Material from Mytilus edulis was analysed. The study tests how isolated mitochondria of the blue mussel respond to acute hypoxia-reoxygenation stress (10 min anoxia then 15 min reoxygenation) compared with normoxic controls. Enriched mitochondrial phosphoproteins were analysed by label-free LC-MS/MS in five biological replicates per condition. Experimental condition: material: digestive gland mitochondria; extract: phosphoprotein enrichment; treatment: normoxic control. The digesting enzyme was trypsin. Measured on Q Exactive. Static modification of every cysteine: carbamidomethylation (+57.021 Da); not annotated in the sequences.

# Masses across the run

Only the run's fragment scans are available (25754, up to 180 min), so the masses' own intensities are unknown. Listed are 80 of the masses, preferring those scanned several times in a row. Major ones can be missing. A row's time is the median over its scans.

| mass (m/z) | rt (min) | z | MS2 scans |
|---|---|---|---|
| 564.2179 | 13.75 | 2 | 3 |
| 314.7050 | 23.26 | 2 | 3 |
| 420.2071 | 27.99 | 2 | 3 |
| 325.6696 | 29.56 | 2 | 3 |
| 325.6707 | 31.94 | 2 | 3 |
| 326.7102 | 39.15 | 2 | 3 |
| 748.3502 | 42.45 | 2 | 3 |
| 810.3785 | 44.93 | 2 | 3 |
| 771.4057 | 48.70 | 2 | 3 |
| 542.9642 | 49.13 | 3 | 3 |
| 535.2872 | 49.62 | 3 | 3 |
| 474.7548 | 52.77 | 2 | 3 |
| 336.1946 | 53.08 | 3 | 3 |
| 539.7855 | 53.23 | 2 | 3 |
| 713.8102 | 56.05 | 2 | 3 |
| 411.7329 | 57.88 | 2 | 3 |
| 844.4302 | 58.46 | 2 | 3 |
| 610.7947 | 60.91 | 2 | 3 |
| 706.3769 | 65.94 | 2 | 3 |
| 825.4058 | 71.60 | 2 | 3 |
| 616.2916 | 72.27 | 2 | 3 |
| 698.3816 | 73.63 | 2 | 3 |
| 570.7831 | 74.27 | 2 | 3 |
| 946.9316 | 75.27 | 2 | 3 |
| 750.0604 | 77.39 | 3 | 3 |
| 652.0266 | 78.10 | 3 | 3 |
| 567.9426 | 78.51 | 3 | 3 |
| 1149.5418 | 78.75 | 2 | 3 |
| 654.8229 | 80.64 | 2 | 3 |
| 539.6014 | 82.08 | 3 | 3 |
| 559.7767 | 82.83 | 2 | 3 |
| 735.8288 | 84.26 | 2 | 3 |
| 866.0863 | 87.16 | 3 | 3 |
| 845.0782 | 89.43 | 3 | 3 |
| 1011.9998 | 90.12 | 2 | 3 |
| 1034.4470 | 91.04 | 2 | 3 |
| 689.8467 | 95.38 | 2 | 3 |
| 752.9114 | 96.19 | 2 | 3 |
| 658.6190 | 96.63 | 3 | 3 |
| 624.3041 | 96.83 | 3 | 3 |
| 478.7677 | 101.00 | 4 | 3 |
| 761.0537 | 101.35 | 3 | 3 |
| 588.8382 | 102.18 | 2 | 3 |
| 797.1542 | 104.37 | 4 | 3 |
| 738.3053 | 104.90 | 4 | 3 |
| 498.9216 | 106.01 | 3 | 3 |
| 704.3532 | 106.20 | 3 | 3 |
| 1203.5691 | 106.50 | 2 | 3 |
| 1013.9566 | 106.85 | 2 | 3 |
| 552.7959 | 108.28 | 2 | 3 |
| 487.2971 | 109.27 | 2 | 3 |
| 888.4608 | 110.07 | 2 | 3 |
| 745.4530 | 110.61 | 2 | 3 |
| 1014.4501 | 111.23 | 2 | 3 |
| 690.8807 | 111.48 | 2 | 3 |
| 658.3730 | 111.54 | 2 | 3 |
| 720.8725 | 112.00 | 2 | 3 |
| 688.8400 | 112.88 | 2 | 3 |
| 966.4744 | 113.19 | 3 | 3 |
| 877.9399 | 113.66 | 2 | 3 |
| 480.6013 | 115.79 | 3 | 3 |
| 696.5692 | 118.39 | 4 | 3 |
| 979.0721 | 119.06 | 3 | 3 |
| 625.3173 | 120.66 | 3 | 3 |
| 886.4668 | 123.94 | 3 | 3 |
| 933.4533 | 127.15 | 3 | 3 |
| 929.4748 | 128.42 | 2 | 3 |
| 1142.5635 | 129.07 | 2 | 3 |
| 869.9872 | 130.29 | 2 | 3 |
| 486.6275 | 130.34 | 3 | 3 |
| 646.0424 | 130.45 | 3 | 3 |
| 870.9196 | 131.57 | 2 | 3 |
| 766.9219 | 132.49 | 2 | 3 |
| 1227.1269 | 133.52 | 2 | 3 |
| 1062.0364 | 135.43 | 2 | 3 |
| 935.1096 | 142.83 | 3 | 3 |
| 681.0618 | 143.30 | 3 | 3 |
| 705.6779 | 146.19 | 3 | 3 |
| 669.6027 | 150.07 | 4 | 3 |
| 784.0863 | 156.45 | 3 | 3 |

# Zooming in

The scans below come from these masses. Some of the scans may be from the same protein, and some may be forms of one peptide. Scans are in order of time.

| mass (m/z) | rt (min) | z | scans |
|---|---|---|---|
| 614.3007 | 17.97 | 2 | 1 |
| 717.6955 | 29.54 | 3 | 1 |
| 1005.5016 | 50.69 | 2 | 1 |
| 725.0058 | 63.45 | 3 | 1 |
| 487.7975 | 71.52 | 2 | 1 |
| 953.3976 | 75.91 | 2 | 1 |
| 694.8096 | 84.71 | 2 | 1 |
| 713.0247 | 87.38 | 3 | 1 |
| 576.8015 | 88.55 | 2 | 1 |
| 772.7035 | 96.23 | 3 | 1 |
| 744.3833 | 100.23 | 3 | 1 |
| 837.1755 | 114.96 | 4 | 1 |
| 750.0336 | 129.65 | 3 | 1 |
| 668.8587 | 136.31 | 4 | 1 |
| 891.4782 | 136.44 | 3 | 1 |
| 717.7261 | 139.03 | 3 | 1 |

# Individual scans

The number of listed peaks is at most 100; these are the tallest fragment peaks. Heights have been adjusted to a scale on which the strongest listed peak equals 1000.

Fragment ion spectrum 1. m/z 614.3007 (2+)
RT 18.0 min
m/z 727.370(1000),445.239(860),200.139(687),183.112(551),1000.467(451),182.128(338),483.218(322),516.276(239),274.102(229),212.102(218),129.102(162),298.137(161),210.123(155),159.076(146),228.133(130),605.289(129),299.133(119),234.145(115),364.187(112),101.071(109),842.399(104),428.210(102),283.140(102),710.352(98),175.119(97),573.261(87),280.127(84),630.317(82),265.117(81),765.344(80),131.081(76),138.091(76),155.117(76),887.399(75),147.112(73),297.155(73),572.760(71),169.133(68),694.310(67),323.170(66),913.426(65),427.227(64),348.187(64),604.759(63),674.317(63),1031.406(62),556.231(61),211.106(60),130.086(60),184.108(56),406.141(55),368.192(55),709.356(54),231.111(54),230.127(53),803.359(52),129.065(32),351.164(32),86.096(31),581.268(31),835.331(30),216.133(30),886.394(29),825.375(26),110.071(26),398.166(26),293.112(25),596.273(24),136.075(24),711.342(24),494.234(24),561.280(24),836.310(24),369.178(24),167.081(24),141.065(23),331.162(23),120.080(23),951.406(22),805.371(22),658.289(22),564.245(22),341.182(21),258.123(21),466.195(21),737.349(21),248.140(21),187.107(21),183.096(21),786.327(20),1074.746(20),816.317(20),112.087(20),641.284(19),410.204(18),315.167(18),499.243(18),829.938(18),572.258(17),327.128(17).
Assignment: QVSADPNAPNSK
Match confidence: very strong, 99%
Fragment annotation: {"101.071": "a1", "129.102": "y1-H2O", "130.086": "y1-NH3", "131.081": "SA-CO internal", "141.065": "SA-H2O internal", "147.112": "y1", "159.076": "SA internal", "184.108": "PN-CO internal", "187.107": "VS internal", "200.139": "a2", "210.123": "b2-H2O", "211.106": "b2-NH3", "212.102": "PN internal", "216.133": "y2-H2O", "228.133": "b2", "234.145": "y2", "274.102": "SAD internal", "283.140": "PNA internal", "297.155": "b3-H2O", "298.137": "b3-NH3", "299.133": "PNS internal", "315.167": "b3", "327.128": "DPN internal", "331.162": "y3-NH3", "348.187": "y3", "364.187": "y7++", "368.192": "b4-H2O", "369.178": "b4-NH3", "398.166": "ADPN internal", "427.227": "y4-H2O", "428.210": "y4-NH3", "445.239": "y4", "483.218": "b5-H2O", "494.234": "PNAPN internal", "516.276": "y5", "581.268": "PNAPNS internal", "605.289": "precursor-H2O++", "630.317": "y6", "694.310": "b7-H2O", "709.356": "y7-H2O", "727.370": "y7", "765.344": "b8-H2O", "825.375": "y8-NH3", "842.399": "y8", "913.426": "y9", "1000.467": "y10"}

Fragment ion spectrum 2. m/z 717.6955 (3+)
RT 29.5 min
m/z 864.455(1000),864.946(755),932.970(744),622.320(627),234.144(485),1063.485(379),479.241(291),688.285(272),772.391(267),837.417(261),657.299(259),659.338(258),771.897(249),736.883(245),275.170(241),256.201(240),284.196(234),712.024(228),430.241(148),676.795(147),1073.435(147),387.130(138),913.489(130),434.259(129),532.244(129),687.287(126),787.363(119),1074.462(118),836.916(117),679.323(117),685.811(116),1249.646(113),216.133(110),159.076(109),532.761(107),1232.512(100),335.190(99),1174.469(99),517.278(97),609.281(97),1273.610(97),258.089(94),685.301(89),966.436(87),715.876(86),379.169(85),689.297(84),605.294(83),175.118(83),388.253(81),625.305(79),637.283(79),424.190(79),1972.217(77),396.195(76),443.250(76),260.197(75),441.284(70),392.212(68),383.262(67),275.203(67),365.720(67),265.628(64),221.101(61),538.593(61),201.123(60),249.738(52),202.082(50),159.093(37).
Assignment: SAQHGQLRPLPGETAESSASK
Match confidence: very strong, 99%
Fragment annotation: {"159.076": "b2", "216.133": "y2-H2O", "234.144": "y2", "392.212": "y4", "396.195": "a4", "424.190": "b4", "479.241": "y5", "532.244": "y11++", "609.281": "b6", "622.320": "y18+++", "679.323": "y7", "712.024": "precursor-NH3+++", "736.883": "b14++", "771.897": "y15++", "772.391": "b15++", "836.916": "b16++", "864.455": "y17++", "932.970": "y18++", "966.436": "y10", "1063.485": "y11", "1273.610": "y13"}

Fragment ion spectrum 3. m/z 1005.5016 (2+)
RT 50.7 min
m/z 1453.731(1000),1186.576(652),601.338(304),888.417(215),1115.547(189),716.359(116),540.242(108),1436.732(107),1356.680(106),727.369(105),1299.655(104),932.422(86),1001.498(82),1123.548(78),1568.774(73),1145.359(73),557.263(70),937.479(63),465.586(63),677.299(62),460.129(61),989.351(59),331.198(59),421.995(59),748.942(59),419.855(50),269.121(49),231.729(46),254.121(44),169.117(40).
Assignment: LTNNNPGIANLGDDNRPSK
Match confidence: very strong, 99%
Fragment annotation: {"269.121": "NPG internal", "331.198": "y3", "540.242": "b5-NH3", "557.263": "b5", "601.338": "y5", "716.359": "y6", "727.369": "y14++", "888.417": "y8", "1001.498": "y9", "1115.547": "y10", "1186.576": "y11", "1299.655": "y12", "1356.680": "y13", "1453.731": "y14"}

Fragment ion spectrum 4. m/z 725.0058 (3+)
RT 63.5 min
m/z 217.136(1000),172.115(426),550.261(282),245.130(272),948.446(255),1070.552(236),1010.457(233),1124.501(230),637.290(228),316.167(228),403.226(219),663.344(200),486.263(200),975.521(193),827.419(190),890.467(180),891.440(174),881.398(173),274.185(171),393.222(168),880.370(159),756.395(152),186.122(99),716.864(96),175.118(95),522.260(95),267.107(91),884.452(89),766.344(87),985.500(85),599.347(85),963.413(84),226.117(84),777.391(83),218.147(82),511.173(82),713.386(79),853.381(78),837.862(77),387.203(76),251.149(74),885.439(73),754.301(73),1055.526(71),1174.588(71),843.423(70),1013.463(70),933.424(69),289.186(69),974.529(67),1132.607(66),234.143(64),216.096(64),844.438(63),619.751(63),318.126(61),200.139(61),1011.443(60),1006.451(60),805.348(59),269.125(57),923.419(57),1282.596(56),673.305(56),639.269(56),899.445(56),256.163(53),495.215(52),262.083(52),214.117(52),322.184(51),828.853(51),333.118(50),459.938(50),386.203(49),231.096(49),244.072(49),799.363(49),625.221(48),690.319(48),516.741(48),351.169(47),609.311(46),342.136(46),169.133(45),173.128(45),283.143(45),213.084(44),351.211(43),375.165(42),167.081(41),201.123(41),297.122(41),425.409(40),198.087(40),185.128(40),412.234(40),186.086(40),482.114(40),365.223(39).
Assignment: MLAALHEDENTGNNLM[+15.9949]NAAK
Match confidence: very strong, 99%
Fragment annotation: {"200.139": "y2-H2O", "201.123": "y2-NH3", "217.136": "a2", "218.147": "y2", "245.130": "b2", "256.163": "LAA internal", "289.186": "y3", "316.167": "b3", "322.184": "ALH internal", "333.118": "M[+15.9949]NA internal", "375.165": "NLM[+15.9949] internal", "386.203": "y4-NH3", "387.203": "b4", "393.222": "AALH internal", "403.226": "y4", "486.263": "y5-CH4SO", "495.215": "LHED internal", "511.173": "HEDE internal", "516.741": "y10-NH3++", "550.261": "y5", "599.347": "y6-CH4SO", "663.344": "y6", "713.386": "y7-CH4SO", "777.391": "y7", "828.853": "y15-NH3++", "881.398": "b8", "884.452": "y9-CH4SO", "891.440": "y8", "948.446": "y9", "985.500": "y10-CH4SO", "1010.457": "b9", "1124.501": "b10"}

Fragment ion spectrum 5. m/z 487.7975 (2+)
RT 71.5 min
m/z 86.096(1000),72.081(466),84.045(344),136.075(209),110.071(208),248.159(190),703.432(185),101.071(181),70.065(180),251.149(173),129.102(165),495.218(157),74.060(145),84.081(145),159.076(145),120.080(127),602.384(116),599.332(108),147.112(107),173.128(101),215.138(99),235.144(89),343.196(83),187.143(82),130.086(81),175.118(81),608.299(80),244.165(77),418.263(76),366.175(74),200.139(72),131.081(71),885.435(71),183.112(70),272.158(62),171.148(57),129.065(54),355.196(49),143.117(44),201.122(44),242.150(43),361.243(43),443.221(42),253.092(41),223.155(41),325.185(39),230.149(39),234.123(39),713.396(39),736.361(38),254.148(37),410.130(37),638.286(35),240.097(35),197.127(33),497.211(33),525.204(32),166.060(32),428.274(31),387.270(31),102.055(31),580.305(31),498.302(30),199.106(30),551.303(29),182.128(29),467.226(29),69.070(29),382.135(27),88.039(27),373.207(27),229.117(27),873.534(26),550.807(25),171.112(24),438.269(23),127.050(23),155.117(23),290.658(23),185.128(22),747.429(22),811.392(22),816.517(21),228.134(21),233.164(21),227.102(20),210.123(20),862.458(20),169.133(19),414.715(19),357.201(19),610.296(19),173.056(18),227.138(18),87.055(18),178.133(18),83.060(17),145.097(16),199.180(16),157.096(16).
Assignment: TGLTIAGITK
Match confidence: very strong, 99%
Fragment annotation: {"74.060": "a1", "84.081": "imm. K-NH3", "86.096": "imm. L/I", "129.102": "y1-H2O", "130.086": "y1-NH3", "131.081": "a2", "147.112": "y1", "159.076": "b2", "230.149": "y2-H2O", "242.150": "IAG internal", "244.165": "a3", "248.159": "y2", "254.148": "b3-H2O", "272.158": "b3", "343.196": "TIAG internal", "355.196": "b4-H2O", "361.243": "y3", "373.207": "b4", "418.263": "y4", "602.384": "y6", "703.432": "y7", "816.517": "y8", "873.534": "y9"}

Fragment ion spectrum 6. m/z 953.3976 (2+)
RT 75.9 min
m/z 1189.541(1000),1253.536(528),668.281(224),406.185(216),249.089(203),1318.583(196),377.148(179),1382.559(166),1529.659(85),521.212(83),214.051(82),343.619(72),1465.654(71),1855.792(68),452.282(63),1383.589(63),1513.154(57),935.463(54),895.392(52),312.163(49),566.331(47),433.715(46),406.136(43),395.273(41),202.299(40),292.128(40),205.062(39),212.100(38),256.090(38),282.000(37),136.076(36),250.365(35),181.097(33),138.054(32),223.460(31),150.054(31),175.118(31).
Assignment: TM[+15.9949]QFEPNM[+15.9949]QVFDACR
Match confidence: very strong, 99%
Fragment annotation: {"175.118": "y1", "212.100": "PN internal", "249.089": "b2", "377.148": "b3", "406.185": "y3", "521.212": "y4", "668.281": "y5", "1189.541": "y10-CH4SO", "1253.536": "y10", "1318.583": "y11-CH4SO", "1465.654": "y12-CH4SO", "1529.659": "y12"}

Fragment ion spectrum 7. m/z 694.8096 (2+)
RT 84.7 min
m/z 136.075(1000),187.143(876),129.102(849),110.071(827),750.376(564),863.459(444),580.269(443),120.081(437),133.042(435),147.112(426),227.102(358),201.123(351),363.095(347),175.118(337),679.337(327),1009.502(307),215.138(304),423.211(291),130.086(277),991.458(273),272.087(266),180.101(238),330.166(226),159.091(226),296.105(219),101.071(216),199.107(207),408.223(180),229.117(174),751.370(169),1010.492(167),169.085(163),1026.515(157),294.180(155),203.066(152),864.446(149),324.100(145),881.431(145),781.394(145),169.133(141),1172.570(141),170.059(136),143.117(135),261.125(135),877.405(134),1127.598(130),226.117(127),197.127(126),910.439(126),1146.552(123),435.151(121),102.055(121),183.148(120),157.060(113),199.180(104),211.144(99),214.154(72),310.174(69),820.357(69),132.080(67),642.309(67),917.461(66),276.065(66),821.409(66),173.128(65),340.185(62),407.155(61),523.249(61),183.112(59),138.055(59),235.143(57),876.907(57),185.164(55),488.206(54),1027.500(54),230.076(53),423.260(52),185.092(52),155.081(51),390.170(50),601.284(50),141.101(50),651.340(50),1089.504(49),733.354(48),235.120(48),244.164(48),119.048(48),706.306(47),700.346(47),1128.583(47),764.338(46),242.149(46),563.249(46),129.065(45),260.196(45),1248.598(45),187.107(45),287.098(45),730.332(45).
Assignment: SDCYLAVGDNFK
Match confidence: very strong, 99%
Fragment annotation: {"120.081": "imm. F", "129.102": "y1-H2O", "130.086": "y1-NH3", "133.042": "imm. C(cam)", "136.075": "imm. Y", "147.112": "y1", "203.066": "b2", "287.098": "GDN internal", "294.180": "y2", "363.095": "b3", "408.223": "y3", "523.249": "y4", "563.249": "y5-NH3", "580.269": "y5", "679.337": "y6", "733.354": "y7-NH3", "750.376": "y7", "863.459": "y8", "1009.502": "y9-NH3", "1026.515": "y9"}

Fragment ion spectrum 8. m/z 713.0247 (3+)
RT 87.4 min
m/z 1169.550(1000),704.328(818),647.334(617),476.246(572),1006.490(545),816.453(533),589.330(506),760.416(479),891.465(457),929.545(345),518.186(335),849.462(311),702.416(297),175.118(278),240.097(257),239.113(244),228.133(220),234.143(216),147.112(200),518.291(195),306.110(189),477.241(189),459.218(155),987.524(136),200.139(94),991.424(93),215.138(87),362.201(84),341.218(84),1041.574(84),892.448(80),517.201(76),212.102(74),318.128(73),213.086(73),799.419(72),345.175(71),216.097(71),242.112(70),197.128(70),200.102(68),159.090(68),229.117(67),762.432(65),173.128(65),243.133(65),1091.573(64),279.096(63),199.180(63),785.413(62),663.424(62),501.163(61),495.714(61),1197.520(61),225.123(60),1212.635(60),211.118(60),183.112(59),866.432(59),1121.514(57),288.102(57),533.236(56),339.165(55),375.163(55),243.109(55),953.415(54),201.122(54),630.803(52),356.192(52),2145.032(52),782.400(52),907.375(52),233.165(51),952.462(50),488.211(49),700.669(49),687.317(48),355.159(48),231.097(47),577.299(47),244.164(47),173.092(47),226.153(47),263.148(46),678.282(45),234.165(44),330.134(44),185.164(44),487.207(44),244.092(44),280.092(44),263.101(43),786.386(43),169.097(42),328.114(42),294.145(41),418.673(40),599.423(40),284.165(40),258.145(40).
Assignment: ASM[+15.9949]LNTDSATAQLNLINQSK at M+1
Match confidence: very strong, 98%
Fragment annotation: {"147.112": "y1", "173.092": "y3-NH3++", "234.143": "y2", "242.112": "b3-CH4SO", "288.102": "b3-H2O", "306.110": "b3", "341.218": "LNL internal", "345.175": "y3-NH3", "356.192": "QLN internal", "362.201": "y3", "459.218": "y4-NH3", "476.246": "y4", "533.236": "b5", "589.330": "y5", "702.416": "y6", "816.453": "y7", "907.375": "b9", "929.545": "y8"}

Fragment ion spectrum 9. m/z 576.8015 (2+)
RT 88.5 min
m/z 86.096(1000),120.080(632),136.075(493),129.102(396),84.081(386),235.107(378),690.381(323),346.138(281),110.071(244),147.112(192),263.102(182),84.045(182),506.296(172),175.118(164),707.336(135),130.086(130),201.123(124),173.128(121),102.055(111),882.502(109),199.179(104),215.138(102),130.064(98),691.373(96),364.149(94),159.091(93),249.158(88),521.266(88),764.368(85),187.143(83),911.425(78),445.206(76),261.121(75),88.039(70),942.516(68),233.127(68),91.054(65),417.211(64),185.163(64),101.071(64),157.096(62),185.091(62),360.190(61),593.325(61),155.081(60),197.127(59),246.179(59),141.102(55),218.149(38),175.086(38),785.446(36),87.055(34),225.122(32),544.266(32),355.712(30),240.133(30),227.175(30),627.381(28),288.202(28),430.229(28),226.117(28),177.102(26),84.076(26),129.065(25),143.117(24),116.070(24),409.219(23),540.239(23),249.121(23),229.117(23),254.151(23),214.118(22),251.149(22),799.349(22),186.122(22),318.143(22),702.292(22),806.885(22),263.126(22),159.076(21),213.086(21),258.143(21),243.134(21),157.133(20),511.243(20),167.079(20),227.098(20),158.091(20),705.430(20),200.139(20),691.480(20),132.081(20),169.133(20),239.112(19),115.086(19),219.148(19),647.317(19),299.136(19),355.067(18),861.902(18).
Assignment: DFTVPSPYVK
Match confidence: very strong, 99%
Fragment annotation: {"84.081": "imm. K-NH3", "88.039": "a1", "120.080": "imm. F", "129.102": "y1-H2O", "130.086": "y1-NH3", "136.075": "imm. Y", "147.112": "y1", "235.107": "a2", "246.179": "y2", "263.102": "b2", "346.138": "b3-H2O", "360.190": "PYV internal", "364.149": "b3", "445.206": "b4-H2O", "506.296": "y4", "593.325": "y5", "690.381": "y6"}

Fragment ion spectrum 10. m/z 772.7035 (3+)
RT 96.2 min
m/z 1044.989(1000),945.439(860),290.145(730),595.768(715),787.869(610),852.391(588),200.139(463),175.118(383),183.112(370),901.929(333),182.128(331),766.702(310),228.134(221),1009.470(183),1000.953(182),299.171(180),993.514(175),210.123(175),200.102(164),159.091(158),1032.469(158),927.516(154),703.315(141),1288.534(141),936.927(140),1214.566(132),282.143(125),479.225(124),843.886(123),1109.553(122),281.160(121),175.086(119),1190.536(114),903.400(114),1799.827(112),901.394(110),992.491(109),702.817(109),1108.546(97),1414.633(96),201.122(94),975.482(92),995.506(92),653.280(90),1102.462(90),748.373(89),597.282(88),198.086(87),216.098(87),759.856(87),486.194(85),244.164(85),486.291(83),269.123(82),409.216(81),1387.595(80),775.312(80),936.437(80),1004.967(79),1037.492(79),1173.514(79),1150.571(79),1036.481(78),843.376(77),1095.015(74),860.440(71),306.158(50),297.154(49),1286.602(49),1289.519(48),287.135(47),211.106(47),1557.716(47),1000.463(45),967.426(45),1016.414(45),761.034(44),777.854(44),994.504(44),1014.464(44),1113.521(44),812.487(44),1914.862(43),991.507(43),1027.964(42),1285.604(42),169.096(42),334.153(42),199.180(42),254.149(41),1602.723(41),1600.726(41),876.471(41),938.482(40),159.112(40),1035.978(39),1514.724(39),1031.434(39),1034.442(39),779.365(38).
Assignment: QVAQSVEGIVDAAQQACRDDR
Match confidence: very strong, 99%
Fragment annotation: {"175.118": "y1", "198.086": "QS-H2O internal", "200.102": "AQ internal", "200.139": "a2", "210.123": "b2-H2O", "211.106": "b2-NH3", "216.098": "QS internal", "228.134": "b2", "269.123": "AQS-H2O internal", "281.160": "b3-H2O", "282.143": "b3-NH3", "287.135": "AQS internal", "290.145": "y2", "299.171": "b3", "409.216": "b4-H2O", "595.768": "y10++", "653.280": "y11++", "702.817": "y12++", "703.315": "y12++ isotope", "766.702": "precursor-H2O+++", "775.312": "y6-NH3", "787.869": "y14++", "852.391": "y15++", "901.929": "y16++", "936.437": "y17-H2O++", "936.927": "y17-NH3++", "945.439": "y17++", "1000.463": "y18-H2O++", "1000.953": "y18-NH3++", "1009.470": "y18++", "1031.434": "y8-NH3", "1035.978": "y19-H2O++", "1036.481": "y19-NH3++", "1044.989": "y19++", "1102.462": "y9-NH3", "1109.553": "b11-NH3", "1173.514": "y10-NH3", "1190.536": "y10", "1288.534": "y11-NH3", "1387.595": "y12-NH3", "1557.716": "y14-NH3"}

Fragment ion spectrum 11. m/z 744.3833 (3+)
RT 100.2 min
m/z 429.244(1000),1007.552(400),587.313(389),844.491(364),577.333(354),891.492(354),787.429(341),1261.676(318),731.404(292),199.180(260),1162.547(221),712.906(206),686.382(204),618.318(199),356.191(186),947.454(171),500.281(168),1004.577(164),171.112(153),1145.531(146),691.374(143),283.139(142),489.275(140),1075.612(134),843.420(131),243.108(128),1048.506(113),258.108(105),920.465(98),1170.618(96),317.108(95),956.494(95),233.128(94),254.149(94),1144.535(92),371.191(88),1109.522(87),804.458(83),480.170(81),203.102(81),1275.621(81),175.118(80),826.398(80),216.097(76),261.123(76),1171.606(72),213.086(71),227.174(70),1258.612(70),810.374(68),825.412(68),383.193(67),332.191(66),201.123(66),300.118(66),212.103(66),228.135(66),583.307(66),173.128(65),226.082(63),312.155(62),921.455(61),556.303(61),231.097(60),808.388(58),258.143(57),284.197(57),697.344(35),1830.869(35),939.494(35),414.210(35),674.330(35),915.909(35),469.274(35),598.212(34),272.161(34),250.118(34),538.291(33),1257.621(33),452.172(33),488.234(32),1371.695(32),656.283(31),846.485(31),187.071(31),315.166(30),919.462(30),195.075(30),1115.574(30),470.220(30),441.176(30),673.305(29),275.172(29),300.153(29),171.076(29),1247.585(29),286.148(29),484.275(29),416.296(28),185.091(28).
Assignment: AVTESINQLINTCTVSAPGQK
Match confidence: very strong, 99%
Fragment annotation: {"171.112": "b2", "254.149": "b3-H2O", "258.143": "y2-NH3", "272.161": "b3", "275.172": "y2", "283.139": "PGQ internal", "315.166": "y3-NH3", "332.191": "y3", "356.191": "INQ internal", "383.193": "b4-H2O", "429.244": "y4", "469.274": "INQL internal", "470.220": "b5-H2O", "488.234": "b5", "500.281": "y5", "583.307": "b6-H2O", "587.313": "y6", "686.382": "y7", "697.344": "b7-H2O", "787.429": "y8", "825.412": "b8-H2O", "826.398": "b8-NH3", "843.420": "b8", "947.454": "y9", "956.494": "b9", "1048.506": "y10", "1144.535": "y11-H2O", "1145.531": "y11-NH3", "1162.547": "y11", "1257.621": "y12-H2O", "1258.612": "y12-NH3", "1275.621": "y12", "1371.695": "y13-NH3"}
Probably co-isolated: DSNYYLLESVQR (2+, m/z 743.86): y1 175.118, b3 317.108, b4 480.170, y4 489.275, y5 618.318, y6 731.404, y7 844.491, y8 1007.552, y9 1170.618

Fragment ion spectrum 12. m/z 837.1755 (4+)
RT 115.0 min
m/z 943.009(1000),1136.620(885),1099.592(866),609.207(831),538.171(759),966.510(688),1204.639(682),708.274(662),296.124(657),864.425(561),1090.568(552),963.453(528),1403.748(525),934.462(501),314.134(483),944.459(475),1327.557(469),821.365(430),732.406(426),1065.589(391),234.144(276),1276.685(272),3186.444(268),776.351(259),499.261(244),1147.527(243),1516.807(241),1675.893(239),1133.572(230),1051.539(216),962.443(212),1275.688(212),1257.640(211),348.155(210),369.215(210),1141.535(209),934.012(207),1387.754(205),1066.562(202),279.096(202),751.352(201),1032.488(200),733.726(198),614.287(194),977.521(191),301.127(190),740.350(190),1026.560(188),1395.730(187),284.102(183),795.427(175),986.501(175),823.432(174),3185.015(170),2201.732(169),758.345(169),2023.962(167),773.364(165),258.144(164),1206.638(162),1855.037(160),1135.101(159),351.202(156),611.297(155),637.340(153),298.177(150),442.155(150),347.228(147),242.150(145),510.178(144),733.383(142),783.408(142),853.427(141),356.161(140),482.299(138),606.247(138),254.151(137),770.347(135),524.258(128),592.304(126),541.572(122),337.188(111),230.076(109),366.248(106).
Assignment: GSGGLM[+15.9949]SAVWNAPSEPISALQANLLLHDHSQK at M+1
Match confidence: strong, 90%
Fragment annotation: {"258.144": "y2-NH3", "296.124": "PSE-H2O internal", "298.177": "PIS internal", "314.134": "PSE internal", "348.155": "LM[+15.9949]S internal", "369.215": "PISA internal", "482.299": "PISAL internal", "499.261": "y4", "606.247": "b7", "614.287": "y5", "733.383": "y20+++", "751.352": "y6", "758.345": "b9-H2O", "776.351": "b9", "864.425": "y7", "934.012": "y17-H2O++", "943.009": "y17++", "962.443": "b10", "963.453": "b10 isotope", "977.521": "y8", "1090.568": "y20-H2O++", "1099.592": "y20++", "1135.101": "y21++", "1147.527": "b12", "1204.639": "y10", "1275.688": "y11", "1276.685": "y11 isotope", "1403.748": "y12", "1516.807": "y13"}

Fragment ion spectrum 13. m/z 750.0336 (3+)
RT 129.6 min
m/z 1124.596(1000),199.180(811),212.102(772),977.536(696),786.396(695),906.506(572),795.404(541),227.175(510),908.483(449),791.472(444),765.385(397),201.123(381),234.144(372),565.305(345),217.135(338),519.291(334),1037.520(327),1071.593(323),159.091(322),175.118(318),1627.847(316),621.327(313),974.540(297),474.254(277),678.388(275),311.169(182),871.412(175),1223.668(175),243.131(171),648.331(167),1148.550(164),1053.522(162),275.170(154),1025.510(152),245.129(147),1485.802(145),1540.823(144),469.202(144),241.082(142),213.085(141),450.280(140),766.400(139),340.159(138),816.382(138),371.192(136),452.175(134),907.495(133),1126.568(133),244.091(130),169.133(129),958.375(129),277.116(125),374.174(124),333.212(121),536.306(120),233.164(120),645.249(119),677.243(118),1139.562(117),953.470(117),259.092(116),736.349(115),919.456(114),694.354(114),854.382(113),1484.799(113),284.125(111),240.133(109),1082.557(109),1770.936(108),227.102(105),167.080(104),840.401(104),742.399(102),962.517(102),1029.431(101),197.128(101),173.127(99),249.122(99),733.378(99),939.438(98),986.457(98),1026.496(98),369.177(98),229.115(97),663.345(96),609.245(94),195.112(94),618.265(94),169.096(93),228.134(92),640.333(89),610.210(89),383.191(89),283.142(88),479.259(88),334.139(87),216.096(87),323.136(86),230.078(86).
Assignment: LIQDNTADPNQELFEWVSK at M+1
Match confidence: moderate, 75%
Competing matches: LIQDNTADPN[+0.9840]QELFEWVSK, very weak, 20%
Either deamidation, or the instrument picked a heavier isotope.
Fragment annotation (first sequence): {"159.091": "imm. W", "199.180": "a2", "227.175": "b2", "234.144": "y2", "284.125": "ADP internal", "333.212": "y3", "340.159": "PNQ internal", "371.192": "QEL internal", "469.202": "PNQE internal", "519.291": "y4", "648.331": "y5", "795.404": "y6", "854.382": "b8-NH3", "871.412": "b8", "908.483": "y7", "1037.520": "y8", "1148.550": "y9-NH3"}

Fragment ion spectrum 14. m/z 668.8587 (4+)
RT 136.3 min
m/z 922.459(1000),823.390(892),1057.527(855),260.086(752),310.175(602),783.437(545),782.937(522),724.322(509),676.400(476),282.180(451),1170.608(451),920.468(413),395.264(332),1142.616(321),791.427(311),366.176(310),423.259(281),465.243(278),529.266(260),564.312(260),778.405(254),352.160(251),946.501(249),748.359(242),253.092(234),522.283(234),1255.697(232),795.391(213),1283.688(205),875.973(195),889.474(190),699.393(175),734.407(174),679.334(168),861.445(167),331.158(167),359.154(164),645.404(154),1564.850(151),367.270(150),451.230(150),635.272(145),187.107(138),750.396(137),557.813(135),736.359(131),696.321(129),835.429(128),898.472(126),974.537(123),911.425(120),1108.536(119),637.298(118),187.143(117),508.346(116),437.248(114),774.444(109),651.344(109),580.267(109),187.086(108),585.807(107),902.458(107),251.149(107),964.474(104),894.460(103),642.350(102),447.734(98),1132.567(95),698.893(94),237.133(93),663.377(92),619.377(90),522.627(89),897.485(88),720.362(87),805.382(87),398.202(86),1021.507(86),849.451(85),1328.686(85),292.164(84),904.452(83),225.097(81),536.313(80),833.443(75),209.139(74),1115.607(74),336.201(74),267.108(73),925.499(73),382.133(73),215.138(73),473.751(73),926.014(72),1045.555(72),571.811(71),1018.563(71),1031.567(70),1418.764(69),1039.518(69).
Assignment: SGDVIDHVVWPALLLHEDGPVLYK
Match confidence: very strong, 99%
Fragment annotation: {"209.139": "HV-CO internal", "225.097": "DH-CO internal", "237.133": "HV internal", "251.149": "LH internal", "253.092": "DH internal", "260.086": "b3", "267.108": "HE internal", "282.180": "PAL internal", "292.164": "y2-H2O", "310.175": "y2", "331.158": "a4", "336.201": "HVV internal", "352.160": "DHV internal", "359.154": "b4", "366.176": "IDH internal", "382.133": "HED internal", "395.264": "PALL internal", "423.259": "y3", "451.230": "DHVV internal", "465.243": "VIDH internal", "508.346": "PALLL internal", "522.283": "HVVW internal", "529.266": "y9++", "585.807": "y10++", "619.377": "y5", "642.350": "y11++", "645.404": "PALLLH internal", "676.400": "y6", "698.893": "y12++", "724.322": "b7", "734.407": "y13++", "782.937": "y14++", "783.437": "y14++ isotope", "791.427": "y7", "795.391": "a8", "805.382": "b8-H2O", "823.390": "b8", "875.973": "y15++", "894.460": "a9", "902.458": "y8-H2O", "904.452": "b9-H2O", "920.468": "y8", "922.459": "b9", "1039.518": "y9-H2O", "1057.527": "y9", "1108.536": "b10", "1170.608": "y10", "1283.688": "y11"}

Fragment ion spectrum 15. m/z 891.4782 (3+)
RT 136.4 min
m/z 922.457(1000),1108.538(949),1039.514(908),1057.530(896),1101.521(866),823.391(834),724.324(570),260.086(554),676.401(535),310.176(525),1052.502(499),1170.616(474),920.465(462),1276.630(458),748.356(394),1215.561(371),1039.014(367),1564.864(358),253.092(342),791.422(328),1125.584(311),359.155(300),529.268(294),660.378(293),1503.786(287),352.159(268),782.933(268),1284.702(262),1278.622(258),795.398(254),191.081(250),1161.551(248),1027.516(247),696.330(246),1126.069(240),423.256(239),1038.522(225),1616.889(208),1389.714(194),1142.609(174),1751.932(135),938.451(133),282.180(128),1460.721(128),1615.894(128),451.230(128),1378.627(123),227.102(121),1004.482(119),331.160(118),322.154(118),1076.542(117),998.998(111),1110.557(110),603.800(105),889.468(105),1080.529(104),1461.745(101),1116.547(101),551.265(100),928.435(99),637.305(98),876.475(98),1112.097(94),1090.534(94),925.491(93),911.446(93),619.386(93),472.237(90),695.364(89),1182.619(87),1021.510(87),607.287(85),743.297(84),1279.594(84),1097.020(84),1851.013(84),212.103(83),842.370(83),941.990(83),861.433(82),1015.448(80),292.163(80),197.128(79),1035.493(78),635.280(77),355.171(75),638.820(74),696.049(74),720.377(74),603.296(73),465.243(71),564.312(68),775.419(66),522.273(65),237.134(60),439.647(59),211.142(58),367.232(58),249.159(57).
The same neutral mass as scan 14, at another charge and at about the same time. Recurring here: scan 14's y5, y6, y7, y8, y9, y9++, y10 and y14++.
Assignment: SGDVIDHVVWPALLLHEDGPVLYK
Match confidence: very strong, 99%
Fragment annotation: {"197.128": "PV internal", "237.134": "HV internal", "253.092": "DH internal", "260.086": "b3", "282.180": "PAL internal", "292.163": "y2-H2O", "310.176": "y2", "331.160": "a4", "352.159": "DHV internal", "359.155": "b4", "367.232": "GPVL internal", "423.256": "y3", "451.230": "DHVV internal", "465.243": "VIDH internal", "472.237": "b5", "529.268": "y9++", "603.296": "b11++", "603.800": "b11++ isotope", "619.386": "y5", "638.820": "b12++", "676.401": "y6", "695.364": "b13++", "696.330": "a7", "724.324": "b7", "782.933": "y14++", "791.422": "y7", "795.398": "a8", "823.391": "b8", "920.465": "y8", "922.457": "b9", "998.998": "b18++", "1027.516": "b19++", "1039.514": "y9-H2O", "1057.530": "y9", "1090.534": "b10-H2O", "1108.538": "b10", "1125.584": "b21++", "1170.616": "y10", "1276.630": "b12", "1284.702": "y23-NH3++", "1389.714": "b13", "1564.864": "y14", "1615.894": "b15", "1616.889": "b15 isotope"}

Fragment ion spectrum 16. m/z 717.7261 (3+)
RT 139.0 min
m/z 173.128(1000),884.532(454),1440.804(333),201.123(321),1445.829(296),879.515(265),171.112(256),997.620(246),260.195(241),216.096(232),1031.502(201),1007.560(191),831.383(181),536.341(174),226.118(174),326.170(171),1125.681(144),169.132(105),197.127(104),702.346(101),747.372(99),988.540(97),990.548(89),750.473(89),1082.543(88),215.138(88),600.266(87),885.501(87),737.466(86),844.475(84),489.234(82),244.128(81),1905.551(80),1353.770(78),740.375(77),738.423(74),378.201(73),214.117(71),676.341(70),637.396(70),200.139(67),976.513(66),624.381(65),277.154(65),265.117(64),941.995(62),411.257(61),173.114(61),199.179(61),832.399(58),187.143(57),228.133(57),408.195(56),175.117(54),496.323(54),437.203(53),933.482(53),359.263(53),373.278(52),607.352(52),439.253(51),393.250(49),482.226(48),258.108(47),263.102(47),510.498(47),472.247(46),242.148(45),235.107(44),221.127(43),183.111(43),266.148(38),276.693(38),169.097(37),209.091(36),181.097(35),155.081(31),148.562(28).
Assignment: SLFDDKPVEIQELTYIIK
Match confidence: very strong, 99%
Fragment annotation: {"173.128": "a2", "183.111": "b2-H2O", "187.143": "y3++", "201.123": "b2", "260.195": "y2", "326.170": "PVE internal", "373.278": "y3", "378.201": "LTY internal", "439.253": "PVEI internal", "536.341": "y4", "637.396": "y5", "750.473": "y6", "879.515": "y7", "990.548": "y8-NH3", "1031.502": "b9", "1445.829": "y12"}
Probably co-isolated: VAVNTNISDLQIFLQHVIK (3+, m/z 718.08): b2 171.112, y3 359.263, y4 496.323, y5 624.381, y6 737.466, y7 884.532, y8 997.620, y9 1125.681

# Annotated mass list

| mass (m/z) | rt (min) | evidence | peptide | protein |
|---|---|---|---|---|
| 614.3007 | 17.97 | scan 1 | QVSADPNAPNSK | TLN (A0A8S3Q0V7) |
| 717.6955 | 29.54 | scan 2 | SAQHGQLRPLPGETAESSASK | TLN (A0A8S3Q0V7) |
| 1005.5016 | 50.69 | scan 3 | LTNNNPGIANLGDDNRPSK | Mitochondria-eating protein (A0A8S3TW84) |
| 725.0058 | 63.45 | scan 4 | MLAALHEDENTGNNLM[+15.9949]NAAK | TLN (A0A8S3Q0V7) |
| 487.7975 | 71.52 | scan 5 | TGLTIAGITK | TLN (A0A8S3Q0V7) |
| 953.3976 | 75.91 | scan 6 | TM[+15.9949]QFEPNM[+15.9949]QVFDACR | TLN (A0A8S3Q0V7) |
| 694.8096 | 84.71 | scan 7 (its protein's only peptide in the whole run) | SDCYLAVGDNFK | DNAJC3 (A0A8S3SZ36) (rests on one peptide) |
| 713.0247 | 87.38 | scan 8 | ASM[+15.9949]LNTDSATAQLNLINQSK at M+1 | TLN (A0A8S3Q0V7) |
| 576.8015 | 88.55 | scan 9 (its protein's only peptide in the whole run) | DFTVPSPYVK | Aes (A0A8S3Q3V0) (rests on one peptide) |
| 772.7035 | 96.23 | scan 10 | QVAQSVEGIVDAAQQACRDDR | TLN (A0A8S3Q0V7) |
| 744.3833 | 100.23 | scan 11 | AVTESINQLINTCTVSAPGQK | TLN (A0A8S3Q0V7) |
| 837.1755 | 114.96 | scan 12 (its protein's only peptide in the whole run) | GSGGLM[+15.9949]SAVWNAPSEPISALQANLLLHDHSQK at M+1 | MTTP (A0A8S3U2B6) (rests on one peptide) |
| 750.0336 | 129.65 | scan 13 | LIQDNTADPNQELFEWVSK at M+1 (uncertain) | Mitochondria-eating protein (A0A8S3TW84) |
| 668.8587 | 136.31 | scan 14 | SGDVIDHVVWPALLLHEDGPVLYK | Mitochondria-eating protein (A0A8S3TW84) |
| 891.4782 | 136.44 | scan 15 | SGDVIDHVVWPALLLHEDGPVLYK | Mitochondria-eating protein (A0A8S3TW84) |
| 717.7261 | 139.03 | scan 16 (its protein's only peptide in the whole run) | SLFDDKPVEIQELTYIIK | STX5 (A0A8S3U0V7) (rests on one peptide) |

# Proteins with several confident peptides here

- Scans 1, 2, 4, 5, 6, 8, 10 and 11: 8 peptides of TLN (MEDL_3174, A0A8S3Q0V7). These scans cover residues 18-32, 552-571, 681-701, 866-885, 964-984, 1178-1187, 1215-1226 and 1235-1255 of its 1574 residues.
- Scans 3, 13, 14 and 15: 3 peptides of Mitochondria-eating protein (MEDL_46602, A0A8S3TW84). These scans cover residues 65-83, 147-165 and 333-356 of its 374 residues.